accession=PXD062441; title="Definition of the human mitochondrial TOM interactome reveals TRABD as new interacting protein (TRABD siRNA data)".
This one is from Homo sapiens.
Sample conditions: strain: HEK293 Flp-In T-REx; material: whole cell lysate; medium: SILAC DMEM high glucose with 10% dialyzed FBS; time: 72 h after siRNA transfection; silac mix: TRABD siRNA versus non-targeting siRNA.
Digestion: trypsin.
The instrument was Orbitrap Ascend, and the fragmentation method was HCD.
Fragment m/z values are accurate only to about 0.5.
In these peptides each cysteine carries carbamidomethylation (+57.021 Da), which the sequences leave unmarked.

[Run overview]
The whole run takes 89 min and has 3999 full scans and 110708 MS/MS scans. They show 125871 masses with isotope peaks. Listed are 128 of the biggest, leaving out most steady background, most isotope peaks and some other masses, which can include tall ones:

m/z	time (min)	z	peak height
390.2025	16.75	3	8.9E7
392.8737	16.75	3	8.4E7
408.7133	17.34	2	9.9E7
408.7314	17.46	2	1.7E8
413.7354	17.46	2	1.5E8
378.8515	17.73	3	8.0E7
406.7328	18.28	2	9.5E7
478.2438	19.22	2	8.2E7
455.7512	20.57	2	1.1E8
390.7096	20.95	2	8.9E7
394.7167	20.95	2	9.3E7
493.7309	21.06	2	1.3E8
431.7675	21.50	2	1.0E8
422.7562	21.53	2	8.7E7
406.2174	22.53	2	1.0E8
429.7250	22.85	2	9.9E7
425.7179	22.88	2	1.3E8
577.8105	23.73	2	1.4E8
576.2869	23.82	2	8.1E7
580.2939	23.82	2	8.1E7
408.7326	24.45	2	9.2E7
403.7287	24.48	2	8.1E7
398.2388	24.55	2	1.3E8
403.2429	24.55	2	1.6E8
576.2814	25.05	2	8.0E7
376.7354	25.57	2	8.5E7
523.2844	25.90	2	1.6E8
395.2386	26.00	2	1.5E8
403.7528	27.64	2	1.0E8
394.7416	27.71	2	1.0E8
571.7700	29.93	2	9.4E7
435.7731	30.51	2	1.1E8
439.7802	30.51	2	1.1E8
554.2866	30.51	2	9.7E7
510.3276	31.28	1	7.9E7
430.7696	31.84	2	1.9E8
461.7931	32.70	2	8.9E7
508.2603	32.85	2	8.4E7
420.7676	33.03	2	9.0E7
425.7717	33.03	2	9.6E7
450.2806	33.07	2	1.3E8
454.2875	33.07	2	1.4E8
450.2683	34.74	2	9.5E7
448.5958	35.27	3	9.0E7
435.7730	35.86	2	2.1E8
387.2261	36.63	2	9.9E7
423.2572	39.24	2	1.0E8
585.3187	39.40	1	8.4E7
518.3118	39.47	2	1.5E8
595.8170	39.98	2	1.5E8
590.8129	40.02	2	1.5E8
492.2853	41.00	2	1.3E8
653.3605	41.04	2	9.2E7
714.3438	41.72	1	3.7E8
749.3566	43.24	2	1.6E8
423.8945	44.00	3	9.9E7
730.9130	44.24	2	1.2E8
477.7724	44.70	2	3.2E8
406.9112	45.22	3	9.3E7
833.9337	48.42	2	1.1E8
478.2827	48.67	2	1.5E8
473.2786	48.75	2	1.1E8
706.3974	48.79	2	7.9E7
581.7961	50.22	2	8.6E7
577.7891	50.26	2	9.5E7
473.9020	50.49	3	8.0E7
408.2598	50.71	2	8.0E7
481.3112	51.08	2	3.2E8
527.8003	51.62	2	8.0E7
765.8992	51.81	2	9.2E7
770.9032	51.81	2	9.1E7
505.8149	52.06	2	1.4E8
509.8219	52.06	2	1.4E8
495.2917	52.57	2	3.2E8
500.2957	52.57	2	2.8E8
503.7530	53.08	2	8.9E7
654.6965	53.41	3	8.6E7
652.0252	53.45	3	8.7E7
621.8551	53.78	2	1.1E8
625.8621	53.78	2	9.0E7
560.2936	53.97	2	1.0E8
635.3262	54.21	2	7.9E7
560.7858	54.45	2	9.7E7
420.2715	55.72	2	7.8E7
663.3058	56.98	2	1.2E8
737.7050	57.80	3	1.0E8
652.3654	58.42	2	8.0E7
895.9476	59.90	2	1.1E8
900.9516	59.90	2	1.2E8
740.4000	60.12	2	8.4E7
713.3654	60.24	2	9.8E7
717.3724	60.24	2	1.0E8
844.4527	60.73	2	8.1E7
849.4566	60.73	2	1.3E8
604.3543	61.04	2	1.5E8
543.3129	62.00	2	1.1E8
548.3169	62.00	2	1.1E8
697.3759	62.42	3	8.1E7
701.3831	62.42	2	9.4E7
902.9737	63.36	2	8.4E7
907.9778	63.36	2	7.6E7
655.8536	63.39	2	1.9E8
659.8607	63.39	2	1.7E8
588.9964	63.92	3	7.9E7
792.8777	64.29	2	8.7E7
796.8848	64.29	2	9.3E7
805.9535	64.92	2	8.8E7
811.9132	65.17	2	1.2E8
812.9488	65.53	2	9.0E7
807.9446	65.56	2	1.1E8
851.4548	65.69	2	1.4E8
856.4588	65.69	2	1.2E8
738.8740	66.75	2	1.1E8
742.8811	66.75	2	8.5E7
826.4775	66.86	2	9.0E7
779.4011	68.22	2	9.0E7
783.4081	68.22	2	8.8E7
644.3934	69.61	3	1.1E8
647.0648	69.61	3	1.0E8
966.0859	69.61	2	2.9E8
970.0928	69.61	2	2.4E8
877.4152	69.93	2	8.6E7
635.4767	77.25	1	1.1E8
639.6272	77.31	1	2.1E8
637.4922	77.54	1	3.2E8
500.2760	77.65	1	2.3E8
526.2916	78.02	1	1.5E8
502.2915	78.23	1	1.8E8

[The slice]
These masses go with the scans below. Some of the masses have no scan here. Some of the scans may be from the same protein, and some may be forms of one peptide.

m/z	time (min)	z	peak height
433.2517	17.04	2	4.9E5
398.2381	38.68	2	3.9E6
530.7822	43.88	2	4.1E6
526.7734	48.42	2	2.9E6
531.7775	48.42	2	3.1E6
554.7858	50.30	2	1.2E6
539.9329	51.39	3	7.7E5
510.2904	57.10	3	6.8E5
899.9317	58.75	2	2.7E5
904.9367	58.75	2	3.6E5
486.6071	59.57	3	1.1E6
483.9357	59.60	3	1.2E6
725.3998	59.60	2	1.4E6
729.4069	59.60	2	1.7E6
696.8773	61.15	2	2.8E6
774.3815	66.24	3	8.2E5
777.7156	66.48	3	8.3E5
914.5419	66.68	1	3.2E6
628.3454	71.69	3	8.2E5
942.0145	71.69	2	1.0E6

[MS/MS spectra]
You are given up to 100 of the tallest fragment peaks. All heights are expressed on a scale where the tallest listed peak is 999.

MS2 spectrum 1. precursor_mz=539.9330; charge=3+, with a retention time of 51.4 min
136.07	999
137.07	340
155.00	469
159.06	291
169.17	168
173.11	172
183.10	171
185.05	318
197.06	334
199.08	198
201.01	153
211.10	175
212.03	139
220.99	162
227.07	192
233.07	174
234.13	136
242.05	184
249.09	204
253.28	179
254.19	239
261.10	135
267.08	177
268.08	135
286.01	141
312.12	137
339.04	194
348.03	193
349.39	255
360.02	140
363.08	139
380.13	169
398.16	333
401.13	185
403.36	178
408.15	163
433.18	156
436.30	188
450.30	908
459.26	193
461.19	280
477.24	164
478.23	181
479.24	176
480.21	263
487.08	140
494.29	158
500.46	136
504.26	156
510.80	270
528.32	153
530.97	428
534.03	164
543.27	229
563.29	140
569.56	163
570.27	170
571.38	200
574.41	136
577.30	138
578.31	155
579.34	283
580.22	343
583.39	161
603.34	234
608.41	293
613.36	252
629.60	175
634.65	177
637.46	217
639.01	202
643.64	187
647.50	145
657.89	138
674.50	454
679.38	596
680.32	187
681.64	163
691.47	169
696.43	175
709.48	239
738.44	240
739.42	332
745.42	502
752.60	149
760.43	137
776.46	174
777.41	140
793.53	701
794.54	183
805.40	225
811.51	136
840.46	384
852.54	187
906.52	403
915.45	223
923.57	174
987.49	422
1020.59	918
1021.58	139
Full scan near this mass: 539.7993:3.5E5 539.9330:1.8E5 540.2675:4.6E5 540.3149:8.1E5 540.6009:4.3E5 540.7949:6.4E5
Assigned peaks: 155.00 (y1 +K(+8)), 254.19 (y2 +V), 450.30 (y4 +PV), 613.36 (y5 +Y), 760.43 (y6 +F), 923.57 (y7 +Y), 1020.59 (y8 +P), 510.80 (y8^2+), 579.34 (y9^2+ +H), 709.48 (y11^2+ +ME), 201.01 (b2 +EA), 461.19 (b4 +ME), 183.10 (b2-H2O), 580.22 (b5-H2O), 173.11 (a2), 136.07 (imm. Y), 1021.58 (y8 13C)
Call: EAMEHPYFYPVVK(+8)
Probability: 0.99
Lower-ranked matches: none in contention
Protein: Casein kinase II subunit alpha' (CSNK2A2, P19784)

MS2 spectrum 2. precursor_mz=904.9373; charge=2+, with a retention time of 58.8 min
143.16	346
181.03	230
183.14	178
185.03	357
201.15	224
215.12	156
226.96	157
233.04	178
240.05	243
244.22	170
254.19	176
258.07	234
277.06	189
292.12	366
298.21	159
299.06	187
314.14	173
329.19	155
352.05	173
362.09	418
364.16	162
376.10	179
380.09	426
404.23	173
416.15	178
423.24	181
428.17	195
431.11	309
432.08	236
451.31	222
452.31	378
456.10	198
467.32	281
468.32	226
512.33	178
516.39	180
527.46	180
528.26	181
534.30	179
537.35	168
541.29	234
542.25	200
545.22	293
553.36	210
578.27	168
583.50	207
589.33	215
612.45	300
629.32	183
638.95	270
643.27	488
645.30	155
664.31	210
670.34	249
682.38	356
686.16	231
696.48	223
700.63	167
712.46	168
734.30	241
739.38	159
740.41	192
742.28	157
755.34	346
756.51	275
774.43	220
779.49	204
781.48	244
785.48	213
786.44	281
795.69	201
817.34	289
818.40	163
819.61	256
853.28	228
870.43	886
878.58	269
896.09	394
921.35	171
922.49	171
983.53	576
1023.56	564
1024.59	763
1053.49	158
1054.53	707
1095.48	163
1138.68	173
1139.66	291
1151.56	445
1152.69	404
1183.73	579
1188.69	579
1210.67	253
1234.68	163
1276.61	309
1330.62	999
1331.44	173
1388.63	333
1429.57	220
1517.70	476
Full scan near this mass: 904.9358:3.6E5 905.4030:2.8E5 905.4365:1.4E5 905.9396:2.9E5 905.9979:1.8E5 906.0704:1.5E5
Assigned peaks: 185.03 (y1 +R(+10)), 314.14 (y2 +E), 428.17 (y3 +N), 542.25 (y4 +N), 643.27 (y5 +T), 870.43 (y7 +NI), 983.53 (y8 +I), 1054.53 (y9 +A), 1183.73 (y10 +E), 1330.62 (y11 +F), 1429.57 (y12 +V), 380.09 (b3 +YSE), 755.34 (b6 +VFE), 1053.49 (b9 +AIN), 739.38 (y6-NH3), 233.04 (b2-H2O), 362.09 (b3-H2O), 921.35 (b8-H2O), 352.05 (a3), 896.09 (p-H2O^2+), 1331.44 (y11 13C)
Call: YSEVFEAINITNNER(+10)
Probability: 0.99
Lower-ranked matches: none in contention
Protein: Casein kinase II subunit alpha' (CSNK2A2, P19784)

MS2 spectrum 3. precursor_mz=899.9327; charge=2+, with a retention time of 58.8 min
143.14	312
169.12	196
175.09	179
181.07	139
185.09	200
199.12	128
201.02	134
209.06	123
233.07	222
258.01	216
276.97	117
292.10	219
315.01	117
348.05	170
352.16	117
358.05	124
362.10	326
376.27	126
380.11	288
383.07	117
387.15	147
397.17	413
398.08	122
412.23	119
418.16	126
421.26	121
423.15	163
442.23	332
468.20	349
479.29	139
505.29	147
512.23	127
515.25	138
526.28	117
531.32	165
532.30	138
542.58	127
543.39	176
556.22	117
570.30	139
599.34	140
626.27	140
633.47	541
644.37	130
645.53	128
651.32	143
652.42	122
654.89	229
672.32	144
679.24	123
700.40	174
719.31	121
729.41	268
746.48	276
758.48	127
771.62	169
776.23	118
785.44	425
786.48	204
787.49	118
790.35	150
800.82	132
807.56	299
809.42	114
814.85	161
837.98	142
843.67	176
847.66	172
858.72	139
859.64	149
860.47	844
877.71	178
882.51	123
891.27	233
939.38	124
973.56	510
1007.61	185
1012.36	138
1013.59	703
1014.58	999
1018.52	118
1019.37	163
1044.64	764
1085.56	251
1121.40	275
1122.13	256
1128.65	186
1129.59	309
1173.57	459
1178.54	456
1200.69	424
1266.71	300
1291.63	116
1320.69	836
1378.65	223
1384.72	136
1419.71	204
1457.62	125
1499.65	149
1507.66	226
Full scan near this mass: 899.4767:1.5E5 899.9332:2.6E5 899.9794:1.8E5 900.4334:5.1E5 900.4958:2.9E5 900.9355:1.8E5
Against scan 2, this peptide measures about 10.01 Da lighter. Shared peaks include that scan's b3. Shifted by that mass: that scan's y1 to 175.09, y3 to 418.16, y5 to 633.47, y7 to 860.47, y8 to 973.56.
Assigned peaks: 175.09 (y1 +R), 418.16 (y3 +NE), 633.47 (y5 +TN), 746.48 (y6 +I), 860.47 (y7 +N), 973.56 (y8 +I), 1044.64 (y9 +A), 1173.57 (y10 +E), 1320.69 (y11 +F), 1419.71 (y12 +V), 380.11 (b3 +YSE), 479.29 (b4 +V), 626.27 (b5 +F), 939.38 (b8 +EAI), 515.25 (y4-NH3), 729.41 (y6-NH3), 233.07 (b2-H2O), 362.10 (b3-H2O), 352.16 (a3), 891.27 (p-H2O^2+)
Call: YSEVFEAINITNNER
Probability: 0.99
Lower-ranked matches: none in contention
Protein: Casein kinase II subunit alpha' (CSNK2A2, P19784)

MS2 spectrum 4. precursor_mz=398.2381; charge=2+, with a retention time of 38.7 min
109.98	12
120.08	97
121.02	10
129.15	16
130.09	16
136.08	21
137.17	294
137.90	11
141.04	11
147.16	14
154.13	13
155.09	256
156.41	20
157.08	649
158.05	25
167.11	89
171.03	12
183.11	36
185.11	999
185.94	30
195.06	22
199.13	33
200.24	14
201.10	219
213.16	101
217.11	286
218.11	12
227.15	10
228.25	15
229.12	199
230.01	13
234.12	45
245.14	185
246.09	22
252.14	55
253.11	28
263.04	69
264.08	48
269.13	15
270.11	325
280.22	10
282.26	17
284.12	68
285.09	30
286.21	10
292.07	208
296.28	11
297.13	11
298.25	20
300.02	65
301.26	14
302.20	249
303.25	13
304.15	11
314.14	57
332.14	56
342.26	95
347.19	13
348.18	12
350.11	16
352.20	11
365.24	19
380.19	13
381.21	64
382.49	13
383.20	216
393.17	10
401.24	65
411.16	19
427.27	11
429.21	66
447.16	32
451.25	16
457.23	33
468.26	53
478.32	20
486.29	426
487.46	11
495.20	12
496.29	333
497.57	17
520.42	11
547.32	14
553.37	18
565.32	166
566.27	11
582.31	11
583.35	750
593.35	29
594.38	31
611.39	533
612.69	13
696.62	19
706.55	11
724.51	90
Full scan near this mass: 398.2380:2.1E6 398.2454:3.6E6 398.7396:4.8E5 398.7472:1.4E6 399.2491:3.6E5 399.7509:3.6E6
Assigned peaks: 155.09 (y1 +K(+8)), 270.11 (y2 +D), 383.20 (y3 +L), 496.29 (y4 +L), 611.39 (y5 +D), 724.51 (y6 +L), 185.11 (b2 +AL), 300.02 (b3 +D), 137.17 (y1-H2O), 252.14 (y2-H2O), 593.35 (y5-H2O), 594.38 (y5-NH3), 167.11 (b2-H2O), 157.08 (a2)
Call: ALDLLDK(+8)
Probability: 0.50
Lower-ranked matches: ALDLIDK(+8) 0.50
Leucine and isoleucine cannot be told apart here.
Protein: Casein kinase II subunit alpha' (CSNK2A2, P19784) (or a close relative)

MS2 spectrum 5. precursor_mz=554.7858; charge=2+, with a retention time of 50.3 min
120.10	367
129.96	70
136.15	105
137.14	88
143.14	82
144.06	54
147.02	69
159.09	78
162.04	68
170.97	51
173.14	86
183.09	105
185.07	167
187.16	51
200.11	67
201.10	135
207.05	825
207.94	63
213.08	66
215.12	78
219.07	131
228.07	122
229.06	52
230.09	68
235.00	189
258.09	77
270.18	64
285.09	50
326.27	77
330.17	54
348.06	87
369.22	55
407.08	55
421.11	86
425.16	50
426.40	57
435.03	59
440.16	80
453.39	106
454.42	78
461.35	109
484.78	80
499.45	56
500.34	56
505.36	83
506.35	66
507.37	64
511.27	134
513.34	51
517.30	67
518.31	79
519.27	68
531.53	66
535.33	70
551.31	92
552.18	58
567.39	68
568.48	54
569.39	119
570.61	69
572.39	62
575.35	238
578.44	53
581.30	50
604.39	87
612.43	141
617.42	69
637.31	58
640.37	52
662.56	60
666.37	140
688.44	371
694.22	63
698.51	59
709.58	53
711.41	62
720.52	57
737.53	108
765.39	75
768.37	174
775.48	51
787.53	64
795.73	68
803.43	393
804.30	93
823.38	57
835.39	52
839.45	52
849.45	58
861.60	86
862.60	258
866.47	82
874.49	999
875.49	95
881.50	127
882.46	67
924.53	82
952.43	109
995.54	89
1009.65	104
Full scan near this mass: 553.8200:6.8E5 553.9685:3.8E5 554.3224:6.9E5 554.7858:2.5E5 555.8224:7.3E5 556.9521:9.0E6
Assigned peaks: 185.07 (y1 +R(+10)), 348.06 (y2 +Y), 461.35 (y3 +L), 575.35 (y4 +N), 688.44 (y5 +I), 803.43 (y6 +D), 874.49 (y7 +A), 511.27 (y8^2+ +F), 235.00 (b2 +SF), 421.11 (b4 +AD), 924.53 (b8), 330.17 (y2-H2O), 207.05 (a2), 120.10 (imm. F), 136.15 (imm. Y), 804.30 (y6 13C), 875.49 (y7 13C)
Call: SFADINLYR(+10)
Probability: 0.99
Lower-ranked matches: none in contention
Protein: GTPase NRas (NRAS, P01111)

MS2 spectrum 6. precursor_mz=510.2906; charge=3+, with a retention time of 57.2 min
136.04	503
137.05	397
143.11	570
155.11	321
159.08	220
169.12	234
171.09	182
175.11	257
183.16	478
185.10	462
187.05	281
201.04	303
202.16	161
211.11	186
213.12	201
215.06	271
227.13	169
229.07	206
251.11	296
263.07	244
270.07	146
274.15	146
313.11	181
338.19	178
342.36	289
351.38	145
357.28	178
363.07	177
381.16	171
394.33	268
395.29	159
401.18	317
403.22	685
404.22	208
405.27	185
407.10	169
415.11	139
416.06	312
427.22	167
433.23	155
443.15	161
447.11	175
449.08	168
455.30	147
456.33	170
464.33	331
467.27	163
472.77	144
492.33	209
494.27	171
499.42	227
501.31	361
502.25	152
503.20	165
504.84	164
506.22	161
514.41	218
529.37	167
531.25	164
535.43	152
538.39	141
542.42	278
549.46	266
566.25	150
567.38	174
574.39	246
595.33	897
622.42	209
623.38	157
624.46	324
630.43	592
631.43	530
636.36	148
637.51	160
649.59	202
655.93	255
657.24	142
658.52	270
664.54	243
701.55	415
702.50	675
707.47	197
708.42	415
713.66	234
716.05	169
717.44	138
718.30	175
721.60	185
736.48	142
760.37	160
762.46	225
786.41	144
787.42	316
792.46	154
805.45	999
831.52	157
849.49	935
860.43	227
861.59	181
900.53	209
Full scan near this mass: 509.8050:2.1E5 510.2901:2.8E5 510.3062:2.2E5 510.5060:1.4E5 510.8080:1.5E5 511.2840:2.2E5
Assigned peaks: 155.11 (y1 +K(+8)), 567.38 (y4 +YLK(+8)), 624.46 (y5 +G), 787.42 (y6 +Y), 394.33 (y6^2+), 900.53 (y7 +L), 630.43 (y10^2+ +TEE), 213.12 (b2 +VL), 270.07 (b3 +G), 185.10 (a2), 136.04 (imm. Y)
Call: VLGTEELYGYLK(+8)K(+8)
Probability: 0.80
Lower-ranked matches: none in contention
Protein: Casein kinase II subunit alpha' (CSNK2A2, P19784), if the peptide is right

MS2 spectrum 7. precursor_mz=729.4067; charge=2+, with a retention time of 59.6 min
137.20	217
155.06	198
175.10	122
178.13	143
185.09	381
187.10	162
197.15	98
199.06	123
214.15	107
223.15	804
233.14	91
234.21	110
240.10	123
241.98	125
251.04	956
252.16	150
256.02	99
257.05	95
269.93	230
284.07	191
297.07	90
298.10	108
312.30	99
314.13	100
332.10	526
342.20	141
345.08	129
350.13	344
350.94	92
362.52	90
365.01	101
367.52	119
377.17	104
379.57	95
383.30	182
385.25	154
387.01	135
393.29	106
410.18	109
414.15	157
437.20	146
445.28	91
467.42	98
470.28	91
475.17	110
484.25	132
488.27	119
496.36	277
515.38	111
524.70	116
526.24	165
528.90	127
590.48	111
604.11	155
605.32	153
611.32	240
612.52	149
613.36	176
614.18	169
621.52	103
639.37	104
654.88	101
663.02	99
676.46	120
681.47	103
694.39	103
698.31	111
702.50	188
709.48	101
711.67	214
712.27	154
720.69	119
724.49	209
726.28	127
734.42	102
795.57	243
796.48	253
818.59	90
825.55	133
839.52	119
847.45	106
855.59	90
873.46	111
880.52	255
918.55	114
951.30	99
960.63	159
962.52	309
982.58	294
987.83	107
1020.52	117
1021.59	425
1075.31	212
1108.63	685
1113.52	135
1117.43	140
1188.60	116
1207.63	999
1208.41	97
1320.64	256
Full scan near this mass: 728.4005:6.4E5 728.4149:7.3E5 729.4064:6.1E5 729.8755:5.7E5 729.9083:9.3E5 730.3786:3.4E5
Assigned peaks: 155.06 (y1 +K(+8)), 269.93 (y2 +D), 383.30 (y3 +L), 496.36 (y4 +L), 611.32 (y5 +D), 724.49 (y6 +L), 795.57 (y7 +A), 1021.59 (y9 +PE), 1108.63 (y10 +S), 1207.63 (y11 +V), 1320.64 (y12 +L), 251.04 (b2 +HL), 350.13 (b3 +V), 437.20 (b4 +S), 734.42 (b7 +PEA), 847.45 (b8 +L), 962.52 (b9 +D), 1188.60 (b11 +LL), 233.14 (b2-H2O), 223.15 (a2), 332.10 (b3-H2O or b6^2+), 720.69 (p-H2O^2+), 350.94 (b3 13C)
Call: HLVSPEALDLLDK(+8)
Probability: 0.99
Lower-ranked matches: none in contention
Protein: Casein kinase II subunit alpha' (CSNK2A2, P19784)

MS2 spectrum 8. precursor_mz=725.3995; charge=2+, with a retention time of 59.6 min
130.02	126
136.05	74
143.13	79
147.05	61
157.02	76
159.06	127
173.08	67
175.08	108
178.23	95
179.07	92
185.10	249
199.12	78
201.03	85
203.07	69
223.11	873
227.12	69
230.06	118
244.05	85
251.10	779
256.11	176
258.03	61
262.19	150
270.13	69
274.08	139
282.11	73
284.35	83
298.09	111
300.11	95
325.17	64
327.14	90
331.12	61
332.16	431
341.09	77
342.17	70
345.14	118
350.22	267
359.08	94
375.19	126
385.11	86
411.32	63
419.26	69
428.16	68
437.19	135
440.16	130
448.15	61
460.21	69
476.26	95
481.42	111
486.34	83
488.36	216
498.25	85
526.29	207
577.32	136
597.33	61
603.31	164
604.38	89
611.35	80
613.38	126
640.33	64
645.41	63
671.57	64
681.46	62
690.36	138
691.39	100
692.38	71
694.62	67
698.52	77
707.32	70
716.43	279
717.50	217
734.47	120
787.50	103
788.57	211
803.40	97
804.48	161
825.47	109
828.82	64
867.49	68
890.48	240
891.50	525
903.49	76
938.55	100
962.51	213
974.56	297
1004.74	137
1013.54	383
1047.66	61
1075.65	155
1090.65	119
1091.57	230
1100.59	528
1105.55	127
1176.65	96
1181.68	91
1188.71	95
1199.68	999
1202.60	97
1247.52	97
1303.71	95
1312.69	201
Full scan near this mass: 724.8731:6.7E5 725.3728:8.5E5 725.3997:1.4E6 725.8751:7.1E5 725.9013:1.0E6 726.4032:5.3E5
Relative to scan 7, the neutral mass is about 8.01 Da lighter. The peaks in common include that scan's b2, b3, b4, b7, b9 and b11. Moved by the same mass: scan 7's y1 to 147.05, y2 to 262.19, y3 to 375.19, y4 to 488.36, y5 to 603.31.
Assigned peaks: 147.05 (y1 +K), 262.19 (y2 +D), 375.19 (y3 +L), 488.36 (y4 +L), 603.31 (y5 +D), 787.50 (y7 +AL), 1013.54 (y9 +PE), 1100.59 (y10 +S), 1199.68 (y11 +V), 1312.69 (y12 +L), 251.10 (b2 +HL), 350.22 (b3 +V), 437.19 (b4 +S), 734.47 (b7 +PEA), 962.51 (b9 +LD), 1075.65 (b10 +L), 1188.71 (b11 +L), 1303.71 (b12 +D), 698.52 (y6-H2O), 1181.68 (y11-H2O), 419.26 (b4-H2O), 645.41 (b6-H2O), 223.11 (a2), 1047.66 (a10), 332.16 (b3-H2O or b6^2+)
Call: HLVSPEALDLLDK
Probability: 0.99
Lower-ranked matches: none in contention
Protein: Casein kinase II subunit alpha' (CSNK2A2, P19784)

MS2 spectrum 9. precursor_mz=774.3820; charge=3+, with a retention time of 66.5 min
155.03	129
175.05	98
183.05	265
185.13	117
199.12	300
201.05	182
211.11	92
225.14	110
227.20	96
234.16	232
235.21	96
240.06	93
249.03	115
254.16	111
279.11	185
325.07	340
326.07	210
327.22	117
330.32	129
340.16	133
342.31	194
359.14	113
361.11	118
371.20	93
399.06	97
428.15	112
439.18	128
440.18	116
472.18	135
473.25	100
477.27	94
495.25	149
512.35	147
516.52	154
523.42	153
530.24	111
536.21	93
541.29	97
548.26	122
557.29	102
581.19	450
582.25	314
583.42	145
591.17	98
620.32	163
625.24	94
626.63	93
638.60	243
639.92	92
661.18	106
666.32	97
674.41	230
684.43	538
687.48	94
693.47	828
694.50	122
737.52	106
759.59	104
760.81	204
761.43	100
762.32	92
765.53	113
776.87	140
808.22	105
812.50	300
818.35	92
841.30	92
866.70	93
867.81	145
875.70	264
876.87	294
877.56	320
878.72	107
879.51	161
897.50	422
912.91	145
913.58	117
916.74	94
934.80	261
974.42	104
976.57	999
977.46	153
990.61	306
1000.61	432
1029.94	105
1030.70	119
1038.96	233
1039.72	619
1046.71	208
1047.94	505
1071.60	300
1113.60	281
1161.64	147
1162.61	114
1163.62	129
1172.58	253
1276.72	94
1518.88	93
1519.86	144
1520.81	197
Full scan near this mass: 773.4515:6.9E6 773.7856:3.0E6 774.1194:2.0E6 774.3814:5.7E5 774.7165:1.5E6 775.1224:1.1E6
Assigned peaks: 175.05 (y1 +R), 808.22 (y6), 879.51 (y7 +A), 976.57 (y8 +P), 1113.60 (y9 +H), 1276.72 (y10 +Y), 776.87 (y12^2+ +EF), 812.50 (y13^2+ +A), 897.50 (y15^2+ +GL), 990.61 (y16^2+ +W), 1047.94 (y17^2+ +D), 227.20 (b2 +LI), 342.31 (b3 +D), 523.42 (b9^2+), 371.20 (y3-NH3), 199.12 (a2), 557.29 (y9^2+ or a5), 977.46 (y8 13C)
Call: LIDWGLAEFYHPAQEYNVR
Probability: 0.99
Lower-ranked matches: none in contention
Protein: Casein kinase II subunit alpha' (CSNK2A2, P19784)

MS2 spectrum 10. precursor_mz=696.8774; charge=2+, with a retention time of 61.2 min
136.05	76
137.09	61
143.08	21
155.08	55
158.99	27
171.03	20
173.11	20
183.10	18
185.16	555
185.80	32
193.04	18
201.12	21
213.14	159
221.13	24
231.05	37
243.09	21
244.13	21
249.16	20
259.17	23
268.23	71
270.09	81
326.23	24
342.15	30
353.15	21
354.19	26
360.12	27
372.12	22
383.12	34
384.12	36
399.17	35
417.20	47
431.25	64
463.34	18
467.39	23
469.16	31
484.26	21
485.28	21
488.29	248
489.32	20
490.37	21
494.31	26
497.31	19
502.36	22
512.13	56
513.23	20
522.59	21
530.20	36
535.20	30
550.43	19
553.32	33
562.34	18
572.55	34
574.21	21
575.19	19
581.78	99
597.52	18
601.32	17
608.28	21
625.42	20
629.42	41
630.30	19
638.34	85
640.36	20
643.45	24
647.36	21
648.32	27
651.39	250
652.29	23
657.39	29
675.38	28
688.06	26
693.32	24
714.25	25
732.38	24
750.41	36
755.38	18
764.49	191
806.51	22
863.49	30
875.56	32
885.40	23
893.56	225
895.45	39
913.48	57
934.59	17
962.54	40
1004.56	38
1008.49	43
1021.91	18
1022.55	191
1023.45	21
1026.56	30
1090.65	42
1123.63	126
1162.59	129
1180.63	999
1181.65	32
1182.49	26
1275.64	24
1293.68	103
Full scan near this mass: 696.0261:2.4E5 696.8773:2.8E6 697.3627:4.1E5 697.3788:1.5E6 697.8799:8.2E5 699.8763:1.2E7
Assigned peaks: 155.08 (y1 +K(+8)), 268.23 (y2 +L), 431.25 (y3 +Y), 488.29 (y4 +G), 651.39 (y5 +Y), 764.49 (y6 +L), 893.56 (y7 +E), 1022.55 (y8 +E), 1123.63 (y9 +T), 1180.63 (y10 +G), 1293.68 (y11 +L), 647.36 (y11^2+), 213.14 (b2 +VL), 270.09 (b3 +G), 629.42 (b6 +TEE), 962.54 (b9 +LYG), 875.56 (y7-H2O), 1004.56 (y8-H2O), 1162.59 (y10-H2O), 581.78 (y10-H2O^2+), 1275.64 (y11-H2O), 638.34 (y11-H2O^2+), 353.15 (b4-H2O), 185.16 (a2), 136.05 (imm. Y), 489.32 (y4 13C), 630.30 (b6 13C), 652.29 (y5 13C), 1023.45 (y8 13C), 1181.65 (y10 13C)
Call: VLGTEELYGYLK(+8)
Probability: 0.99
Lower-ranked matches: none in contention
Protein: Casein kinase II subunit alpha' (CSNK2A2, P19784)

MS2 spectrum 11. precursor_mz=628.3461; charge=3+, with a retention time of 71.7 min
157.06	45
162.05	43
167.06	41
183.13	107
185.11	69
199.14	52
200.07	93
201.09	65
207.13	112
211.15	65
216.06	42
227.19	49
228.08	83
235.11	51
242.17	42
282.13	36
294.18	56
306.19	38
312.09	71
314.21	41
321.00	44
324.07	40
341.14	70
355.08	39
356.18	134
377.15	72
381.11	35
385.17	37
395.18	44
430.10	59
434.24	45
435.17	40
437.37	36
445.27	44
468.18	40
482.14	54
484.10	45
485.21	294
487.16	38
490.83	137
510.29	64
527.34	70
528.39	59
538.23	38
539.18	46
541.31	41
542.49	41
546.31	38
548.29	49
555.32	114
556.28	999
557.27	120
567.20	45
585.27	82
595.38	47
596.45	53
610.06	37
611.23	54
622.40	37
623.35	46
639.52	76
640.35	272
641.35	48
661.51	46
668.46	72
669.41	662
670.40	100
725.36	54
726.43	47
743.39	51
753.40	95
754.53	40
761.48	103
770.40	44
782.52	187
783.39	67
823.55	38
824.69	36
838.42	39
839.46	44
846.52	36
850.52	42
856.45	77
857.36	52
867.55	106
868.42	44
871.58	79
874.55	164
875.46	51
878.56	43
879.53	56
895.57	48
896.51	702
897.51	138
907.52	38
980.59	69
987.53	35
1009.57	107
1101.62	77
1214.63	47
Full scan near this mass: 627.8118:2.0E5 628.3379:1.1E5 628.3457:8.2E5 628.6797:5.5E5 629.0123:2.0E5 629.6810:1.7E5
Assigned peaks: 185.11 (y1 +R(+10)), 242.17 (y2 +G), 356.18 (y3 +N), 485.21 (y4 +E), 556.28 (y5 +A), 669.41 (y6 +L), 782.52 (y7 +L), 896.51 (y8 +N), 1009.57 (y9 +I), 235.11 (b2 +FS), 445.27 (b4 +PL), 546.31 (b5 +T), 761.48 (b7 +TN), 874.55 (b8 +L), 987.53 (b9 +I), 1101.62 (b10 +N), 1214.63 (b11 +L), 314.21 (b3-H2O), 743.39 (b7-H2O), 207.13 (a2), 557.27 (y5 13C), 670.40 (y6 13C), 783.39 (y7 13C), 875.46 (b8 13C), 897.51 (y8 13C)
Call: FSPLTTNLINLLAENGR(+10)
Probability: 0.99
Lower-ranked matches: none in contention
Protein: ATP synthase peripheral stalk subunit OSCP, mitochondrial (ATP5PO, P48047)

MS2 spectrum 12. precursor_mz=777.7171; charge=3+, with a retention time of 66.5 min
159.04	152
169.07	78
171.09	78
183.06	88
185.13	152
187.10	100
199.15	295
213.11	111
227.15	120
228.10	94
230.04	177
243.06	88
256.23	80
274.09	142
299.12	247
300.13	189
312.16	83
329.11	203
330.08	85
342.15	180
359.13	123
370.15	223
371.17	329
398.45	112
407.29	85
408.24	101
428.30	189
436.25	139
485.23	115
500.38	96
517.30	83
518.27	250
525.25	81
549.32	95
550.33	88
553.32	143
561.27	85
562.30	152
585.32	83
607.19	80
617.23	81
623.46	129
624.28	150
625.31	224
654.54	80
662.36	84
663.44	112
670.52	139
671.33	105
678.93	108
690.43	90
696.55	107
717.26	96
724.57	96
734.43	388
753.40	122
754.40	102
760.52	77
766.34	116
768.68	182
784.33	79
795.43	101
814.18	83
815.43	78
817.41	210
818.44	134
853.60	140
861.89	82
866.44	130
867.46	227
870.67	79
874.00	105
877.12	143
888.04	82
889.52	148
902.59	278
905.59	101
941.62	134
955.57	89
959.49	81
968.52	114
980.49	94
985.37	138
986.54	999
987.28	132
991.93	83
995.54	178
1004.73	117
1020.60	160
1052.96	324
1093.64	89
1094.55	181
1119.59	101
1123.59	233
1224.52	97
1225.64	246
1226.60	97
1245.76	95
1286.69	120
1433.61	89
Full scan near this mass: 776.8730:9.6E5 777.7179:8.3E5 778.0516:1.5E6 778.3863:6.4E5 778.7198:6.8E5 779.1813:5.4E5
Against scan 9, the neutral mass is about 10.01 Da heavier. The peaks in common include scan 9's b2 and b3. Shifted by that mass: that scan's y1 to 185.13, y7 to 889.52, y8 to 986.54, y9 to 1123.59, y10 to 1286.69.
Assigned peaks: 185.13 (y1 +R(+10)), 398.45 (y3 +NV), 561.27 (y4 +Y), 690.43 (y5 +E), 889.52 (y7 +AQ), 986.54 (y8 +P), 1123.59 (y9 +H), 562.30 (y9^2+), 1286.69 (y10 +Y), 1433.61 (y11 +F), 817.41 (y13^2+ +AE), 874.00 (y14^2+ +L), 902.59 (y15^2+ +G), 995.54 (y16^2+ +W), 1052.96 (y17^2+ +D), 227.15 (b2 +LI), 342.15 (b3 +D), 585.32 (b5 +WG), 968.52 (y8-H2O), 199.15 (a2), 870.67 (a8), 734.43 (y18-H2O^3+ or y18-NH3^3+), 159.04 (imm. W)
Call: LIDWGLAEFYHPAQEYNVR(+10)
Probability: 0.99
Lower-ranked matches: none in contention
Protein: Casein kinase II subunit alpha' (CSNK2A2, P19784)

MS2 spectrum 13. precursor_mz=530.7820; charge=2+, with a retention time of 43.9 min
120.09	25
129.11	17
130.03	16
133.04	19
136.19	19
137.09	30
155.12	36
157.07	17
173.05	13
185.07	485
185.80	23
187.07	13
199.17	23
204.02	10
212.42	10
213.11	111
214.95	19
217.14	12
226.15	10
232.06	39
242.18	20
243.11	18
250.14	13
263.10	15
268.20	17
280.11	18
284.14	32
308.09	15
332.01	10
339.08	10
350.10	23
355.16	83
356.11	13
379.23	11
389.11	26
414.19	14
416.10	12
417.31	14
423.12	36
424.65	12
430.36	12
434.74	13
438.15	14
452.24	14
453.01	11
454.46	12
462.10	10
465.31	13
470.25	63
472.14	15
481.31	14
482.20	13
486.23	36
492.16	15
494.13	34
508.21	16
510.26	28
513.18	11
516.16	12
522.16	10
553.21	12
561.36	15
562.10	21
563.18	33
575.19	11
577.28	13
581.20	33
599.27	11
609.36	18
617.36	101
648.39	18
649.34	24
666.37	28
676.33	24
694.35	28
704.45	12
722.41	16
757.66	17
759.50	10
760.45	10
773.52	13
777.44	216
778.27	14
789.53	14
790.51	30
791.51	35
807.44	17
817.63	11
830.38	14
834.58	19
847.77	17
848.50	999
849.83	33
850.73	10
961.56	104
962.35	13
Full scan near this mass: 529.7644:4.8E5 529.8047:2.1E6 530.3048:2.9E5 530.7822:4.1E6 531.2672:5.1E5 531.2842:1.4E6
Assigned peaks: 155.12 (y1 +K(+8)), 355.16 (y3 +SL), 470.25 (y4 +D), 617.36 (y5 +F), 777.44 (y6 +C), 389.11 (y6^2+), 848.50 (y7 +A), 961.56 (y8 +I), 213.11 (b2 +VI), 284.14 (b3 +A), 137.09 (y1-H2O), 185.07 (a2), 120.09 (imm. F), 356.11 (y3 13C), 778.27 (y6 13C)
Call: VIACFDSLK(+8)
Probability: 0.99
Lower-ranked matches: none in contention
Protein: Muscleblind-like protein 1 (MBNL1, Q9NR56) (or a close relative)

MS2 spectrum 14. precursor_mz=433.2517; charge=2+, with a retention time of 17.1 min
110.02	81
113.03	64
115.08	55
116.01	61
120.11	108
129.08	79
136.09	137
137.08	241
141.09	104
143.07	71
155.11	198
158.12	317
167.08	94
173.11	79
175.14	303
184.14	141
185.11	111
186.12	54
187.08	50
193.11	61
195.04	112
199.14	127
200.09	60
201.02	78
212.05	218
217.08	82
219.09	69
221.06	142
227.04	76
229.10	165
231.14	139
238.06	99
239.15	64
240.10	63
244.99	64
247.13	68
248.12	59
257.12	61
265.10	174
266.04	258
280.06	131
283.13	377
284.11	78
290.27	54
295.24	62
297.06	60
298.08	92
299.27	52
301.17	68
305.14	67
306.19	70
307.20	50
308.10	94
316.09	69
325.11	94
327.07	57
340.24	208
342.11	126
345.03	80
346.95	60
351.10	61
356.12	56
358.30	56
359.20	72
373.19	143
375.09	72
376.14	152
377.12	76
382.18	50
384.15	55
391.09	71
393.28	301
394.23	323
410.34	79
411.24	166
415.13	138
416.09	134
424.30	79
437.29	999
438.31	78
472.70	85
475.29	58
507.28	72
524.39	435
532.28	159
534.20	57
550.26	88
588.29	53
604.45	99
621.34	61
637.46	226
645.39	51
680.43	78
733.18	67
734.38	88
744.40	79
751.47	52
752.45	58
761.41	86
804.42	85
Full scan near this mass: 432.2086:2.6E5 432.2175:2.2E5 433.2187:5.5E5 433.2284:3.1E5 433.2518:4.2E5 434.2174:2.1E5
Assigned peaks: 155.11 (y1 +K(+8)), 283.13 (y2 +Q), 411.24 (y3 +Q), 524.39 (y4 +I), 637.46 (y5 +L), 751.47 (y6 +N), 229.10 (b2 +NN), 342.11 (b3 +L), 137.08 (y1-H2O), 265.10 (y2-H2O), 393.28 (y3-H2O), 394.23 (y3-NH3), 507.28 (y4-NH3), 734.38 (y6-NH3), 212.05 (b2-NH3), 325.11 (b3-NH3), 437.29 (b4-H2O), 201.02 (a2)
Call: NNLIQQK(+8)
Probability: 0.99
Lower-ranked matches: none in contention
Protein: Muscleblind-like protein 1 (MBNL1, Q9NR56) (or a close relative)

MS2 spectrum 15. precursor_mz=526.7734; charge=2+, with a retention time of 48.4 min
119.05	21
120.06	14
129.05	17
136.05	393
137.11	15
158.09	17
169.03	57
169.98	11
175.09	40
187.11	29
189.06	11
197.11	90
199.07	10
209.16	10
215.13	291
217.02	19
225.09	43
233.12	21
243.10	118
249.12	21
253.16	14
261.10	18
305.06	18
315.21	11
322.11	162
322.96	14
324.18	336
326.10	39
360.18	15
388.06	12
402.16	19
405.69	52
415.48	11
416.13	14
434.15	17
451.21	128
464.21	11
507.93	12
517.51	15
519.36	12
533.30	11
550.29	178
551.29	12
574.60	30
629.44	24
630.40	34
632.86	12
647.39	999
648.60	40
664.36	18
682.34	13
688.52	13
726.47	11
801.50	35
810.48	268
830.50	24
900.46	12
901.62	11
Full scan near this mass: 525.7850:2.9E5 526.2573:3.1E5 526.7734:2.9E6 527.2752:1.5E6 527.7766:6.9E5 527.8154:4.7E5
Assigned peaks: 175.09 (y1 +R), 322.11 (y2 +F), 451.21 (y3 +E), 550.29 (y4 +V), 647.39 (y5 +P), 324.18 (y5^2+), 810.48 (y6 +Y), 405.69 (y6^2+), 243.10 (b2 +EL), 629.44 (y5-H2O), 630.40 (y5-NH3), 225.09 (b2-H2O), 215.13 (a2), 136.05 (imm. Y), 551.29 (y4 13C)
Call: ELYPVEFR
Probability: 0.99
Lower-ranked matches: none in contention
Protein: Sigma intracellular receptor 2 (TMEM97, Q5BJF2)

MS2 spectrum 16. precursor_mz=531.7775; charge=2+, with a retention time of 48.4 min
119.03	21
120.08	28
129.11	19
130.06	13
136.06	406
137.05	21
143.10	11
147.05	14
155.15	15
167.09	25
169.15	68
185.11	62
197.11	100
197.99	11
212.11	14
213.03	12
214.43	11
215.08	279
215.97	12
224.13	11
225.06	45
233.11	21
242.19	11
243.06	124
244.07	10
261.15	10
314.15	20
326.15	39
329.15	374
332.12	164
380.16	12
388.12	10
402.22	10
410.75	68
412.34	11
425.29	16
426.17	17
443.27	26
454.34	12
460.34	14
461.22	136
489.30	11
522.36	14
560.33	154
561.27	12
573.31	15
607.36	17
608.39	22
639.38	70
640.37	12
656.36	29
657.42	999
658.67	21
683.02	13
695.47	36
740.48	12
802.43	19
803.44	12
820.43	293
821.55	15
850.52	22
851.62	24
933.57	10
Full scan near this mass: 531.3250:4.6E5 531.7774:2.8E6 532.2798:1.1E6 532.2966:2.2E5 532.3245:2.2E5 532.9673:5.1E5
Against scan 15, the neutral mass is about 10.01 Da heavier. The peaks in common include scan 15's b2. Shifted by that mass: that scan's y1 to 185.11, y2 to 332.12, y3 to 461.22, y4 to 560.33, y5 to 657.42.
Assigned peaks: 185.11 (y1 +R(+10)), 332.12 (y2 +F), 461.22 (y3 +E), 560.33 (y4 +V), 657.42 (y5 +P), 329.15 (y5^2+), 820.43 (y6 +Y), 410.75 (y6^2+), 243.06 (b2 +EL), 167.09 (y1-H2O), 443.27 (y3-H2O), 639.38 (y5-H2O), 225.06 (b2-H2O), 215.08 (a2), 120.08 (imm. F), 136.06 (imm. Y), 561.27 (y4 13C), 821.55 (y6 13C)
Call: ELYPVEFR(+10)
Probability: 0.99
Lower-ranked matches: none in contention
Protein: Sigma intracellular receptor 2 (TMEM97, Q5BJF2)

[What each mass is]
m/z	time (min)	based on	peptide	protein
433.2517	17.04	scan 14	NNLIQQK(+8)	MBNL1 (or a close relative)
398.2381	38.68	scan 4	ALDLLDK(+8) (I or L uncertain)	CSNK2A2 (or a close relative)
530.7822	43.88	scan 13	VIACFDSLK(+8)	MBNL1 (or a close relative)
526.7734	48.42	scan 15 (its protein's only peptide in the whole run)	ELYPVEFR	TMEM97 (rests on one peptide)
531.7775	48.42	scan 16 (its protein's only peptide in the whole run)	ELYPVEFR(+10)	TMEM97 (rests on one peptide)
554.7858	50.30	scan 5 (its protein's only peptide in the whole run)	SFADINLYR(+10)	NRAS (rests on one peptide)
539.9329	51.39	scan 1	EAMEHPYFYPVVK(+8)	CSNK2A2
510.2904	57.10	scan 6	VLGTEELYGYLK(+8)K(+8) (uncertain)	CSNK2A2, if the peptide is right
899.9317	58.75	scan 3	YSEVFEAINITNNER	CSNK2A2
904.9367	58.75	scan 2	YSEVFEAINITNNER(+10)	CSNK2A2
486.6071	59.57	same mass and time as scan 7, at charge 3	HLVSPEALDLLDK(+8)	CSNK2A2
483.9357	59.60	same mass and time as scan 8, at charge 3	HLVSPEALDLLDK	CSNK2A2
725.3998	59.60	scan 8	HLVSPEALDLLDK	CSNK2A2
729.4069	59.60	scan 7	HLVSPEALDLLDK(+8)	CSNK2A2
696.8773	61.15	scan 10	VLGTEELYGYLK(+8)	CSNK2A2
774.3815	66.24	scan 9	LIDWGLAEFYHPAQEYNVR	CSNK2A2
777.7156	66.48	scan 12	LIDWGLAEFYHPAQEYNVR(+10)	CSNK2A2
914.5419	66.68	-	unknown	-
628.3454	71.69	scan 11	FSPLTTNLINLLAENGR(+10)	ATP5PO
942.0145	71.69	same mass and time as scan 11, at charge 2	FSPLTTNLINLLAENGR(+10)	ATP5PO

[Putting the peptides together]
- Scans 1, 2, 3, 4, 7, 8, 9, 10 and 12: 6 peptides of Casein kinase II subunit alpha' (CSNK2A2, P19784). These scans cover residues 51-65, 174-192, 249-260, 292-304 and 318-330 of its 350 residues. 1 of the peptides could also come from a close relative. Scan 6 may belong here too.
- Scans 13 and 14: 2 peptides of Muscleblind-like protein 1 (MBNL1, Q9NR56). These scans cover residues 50-58 and 85-91 of its 388 residues. Each could also come from a close relative.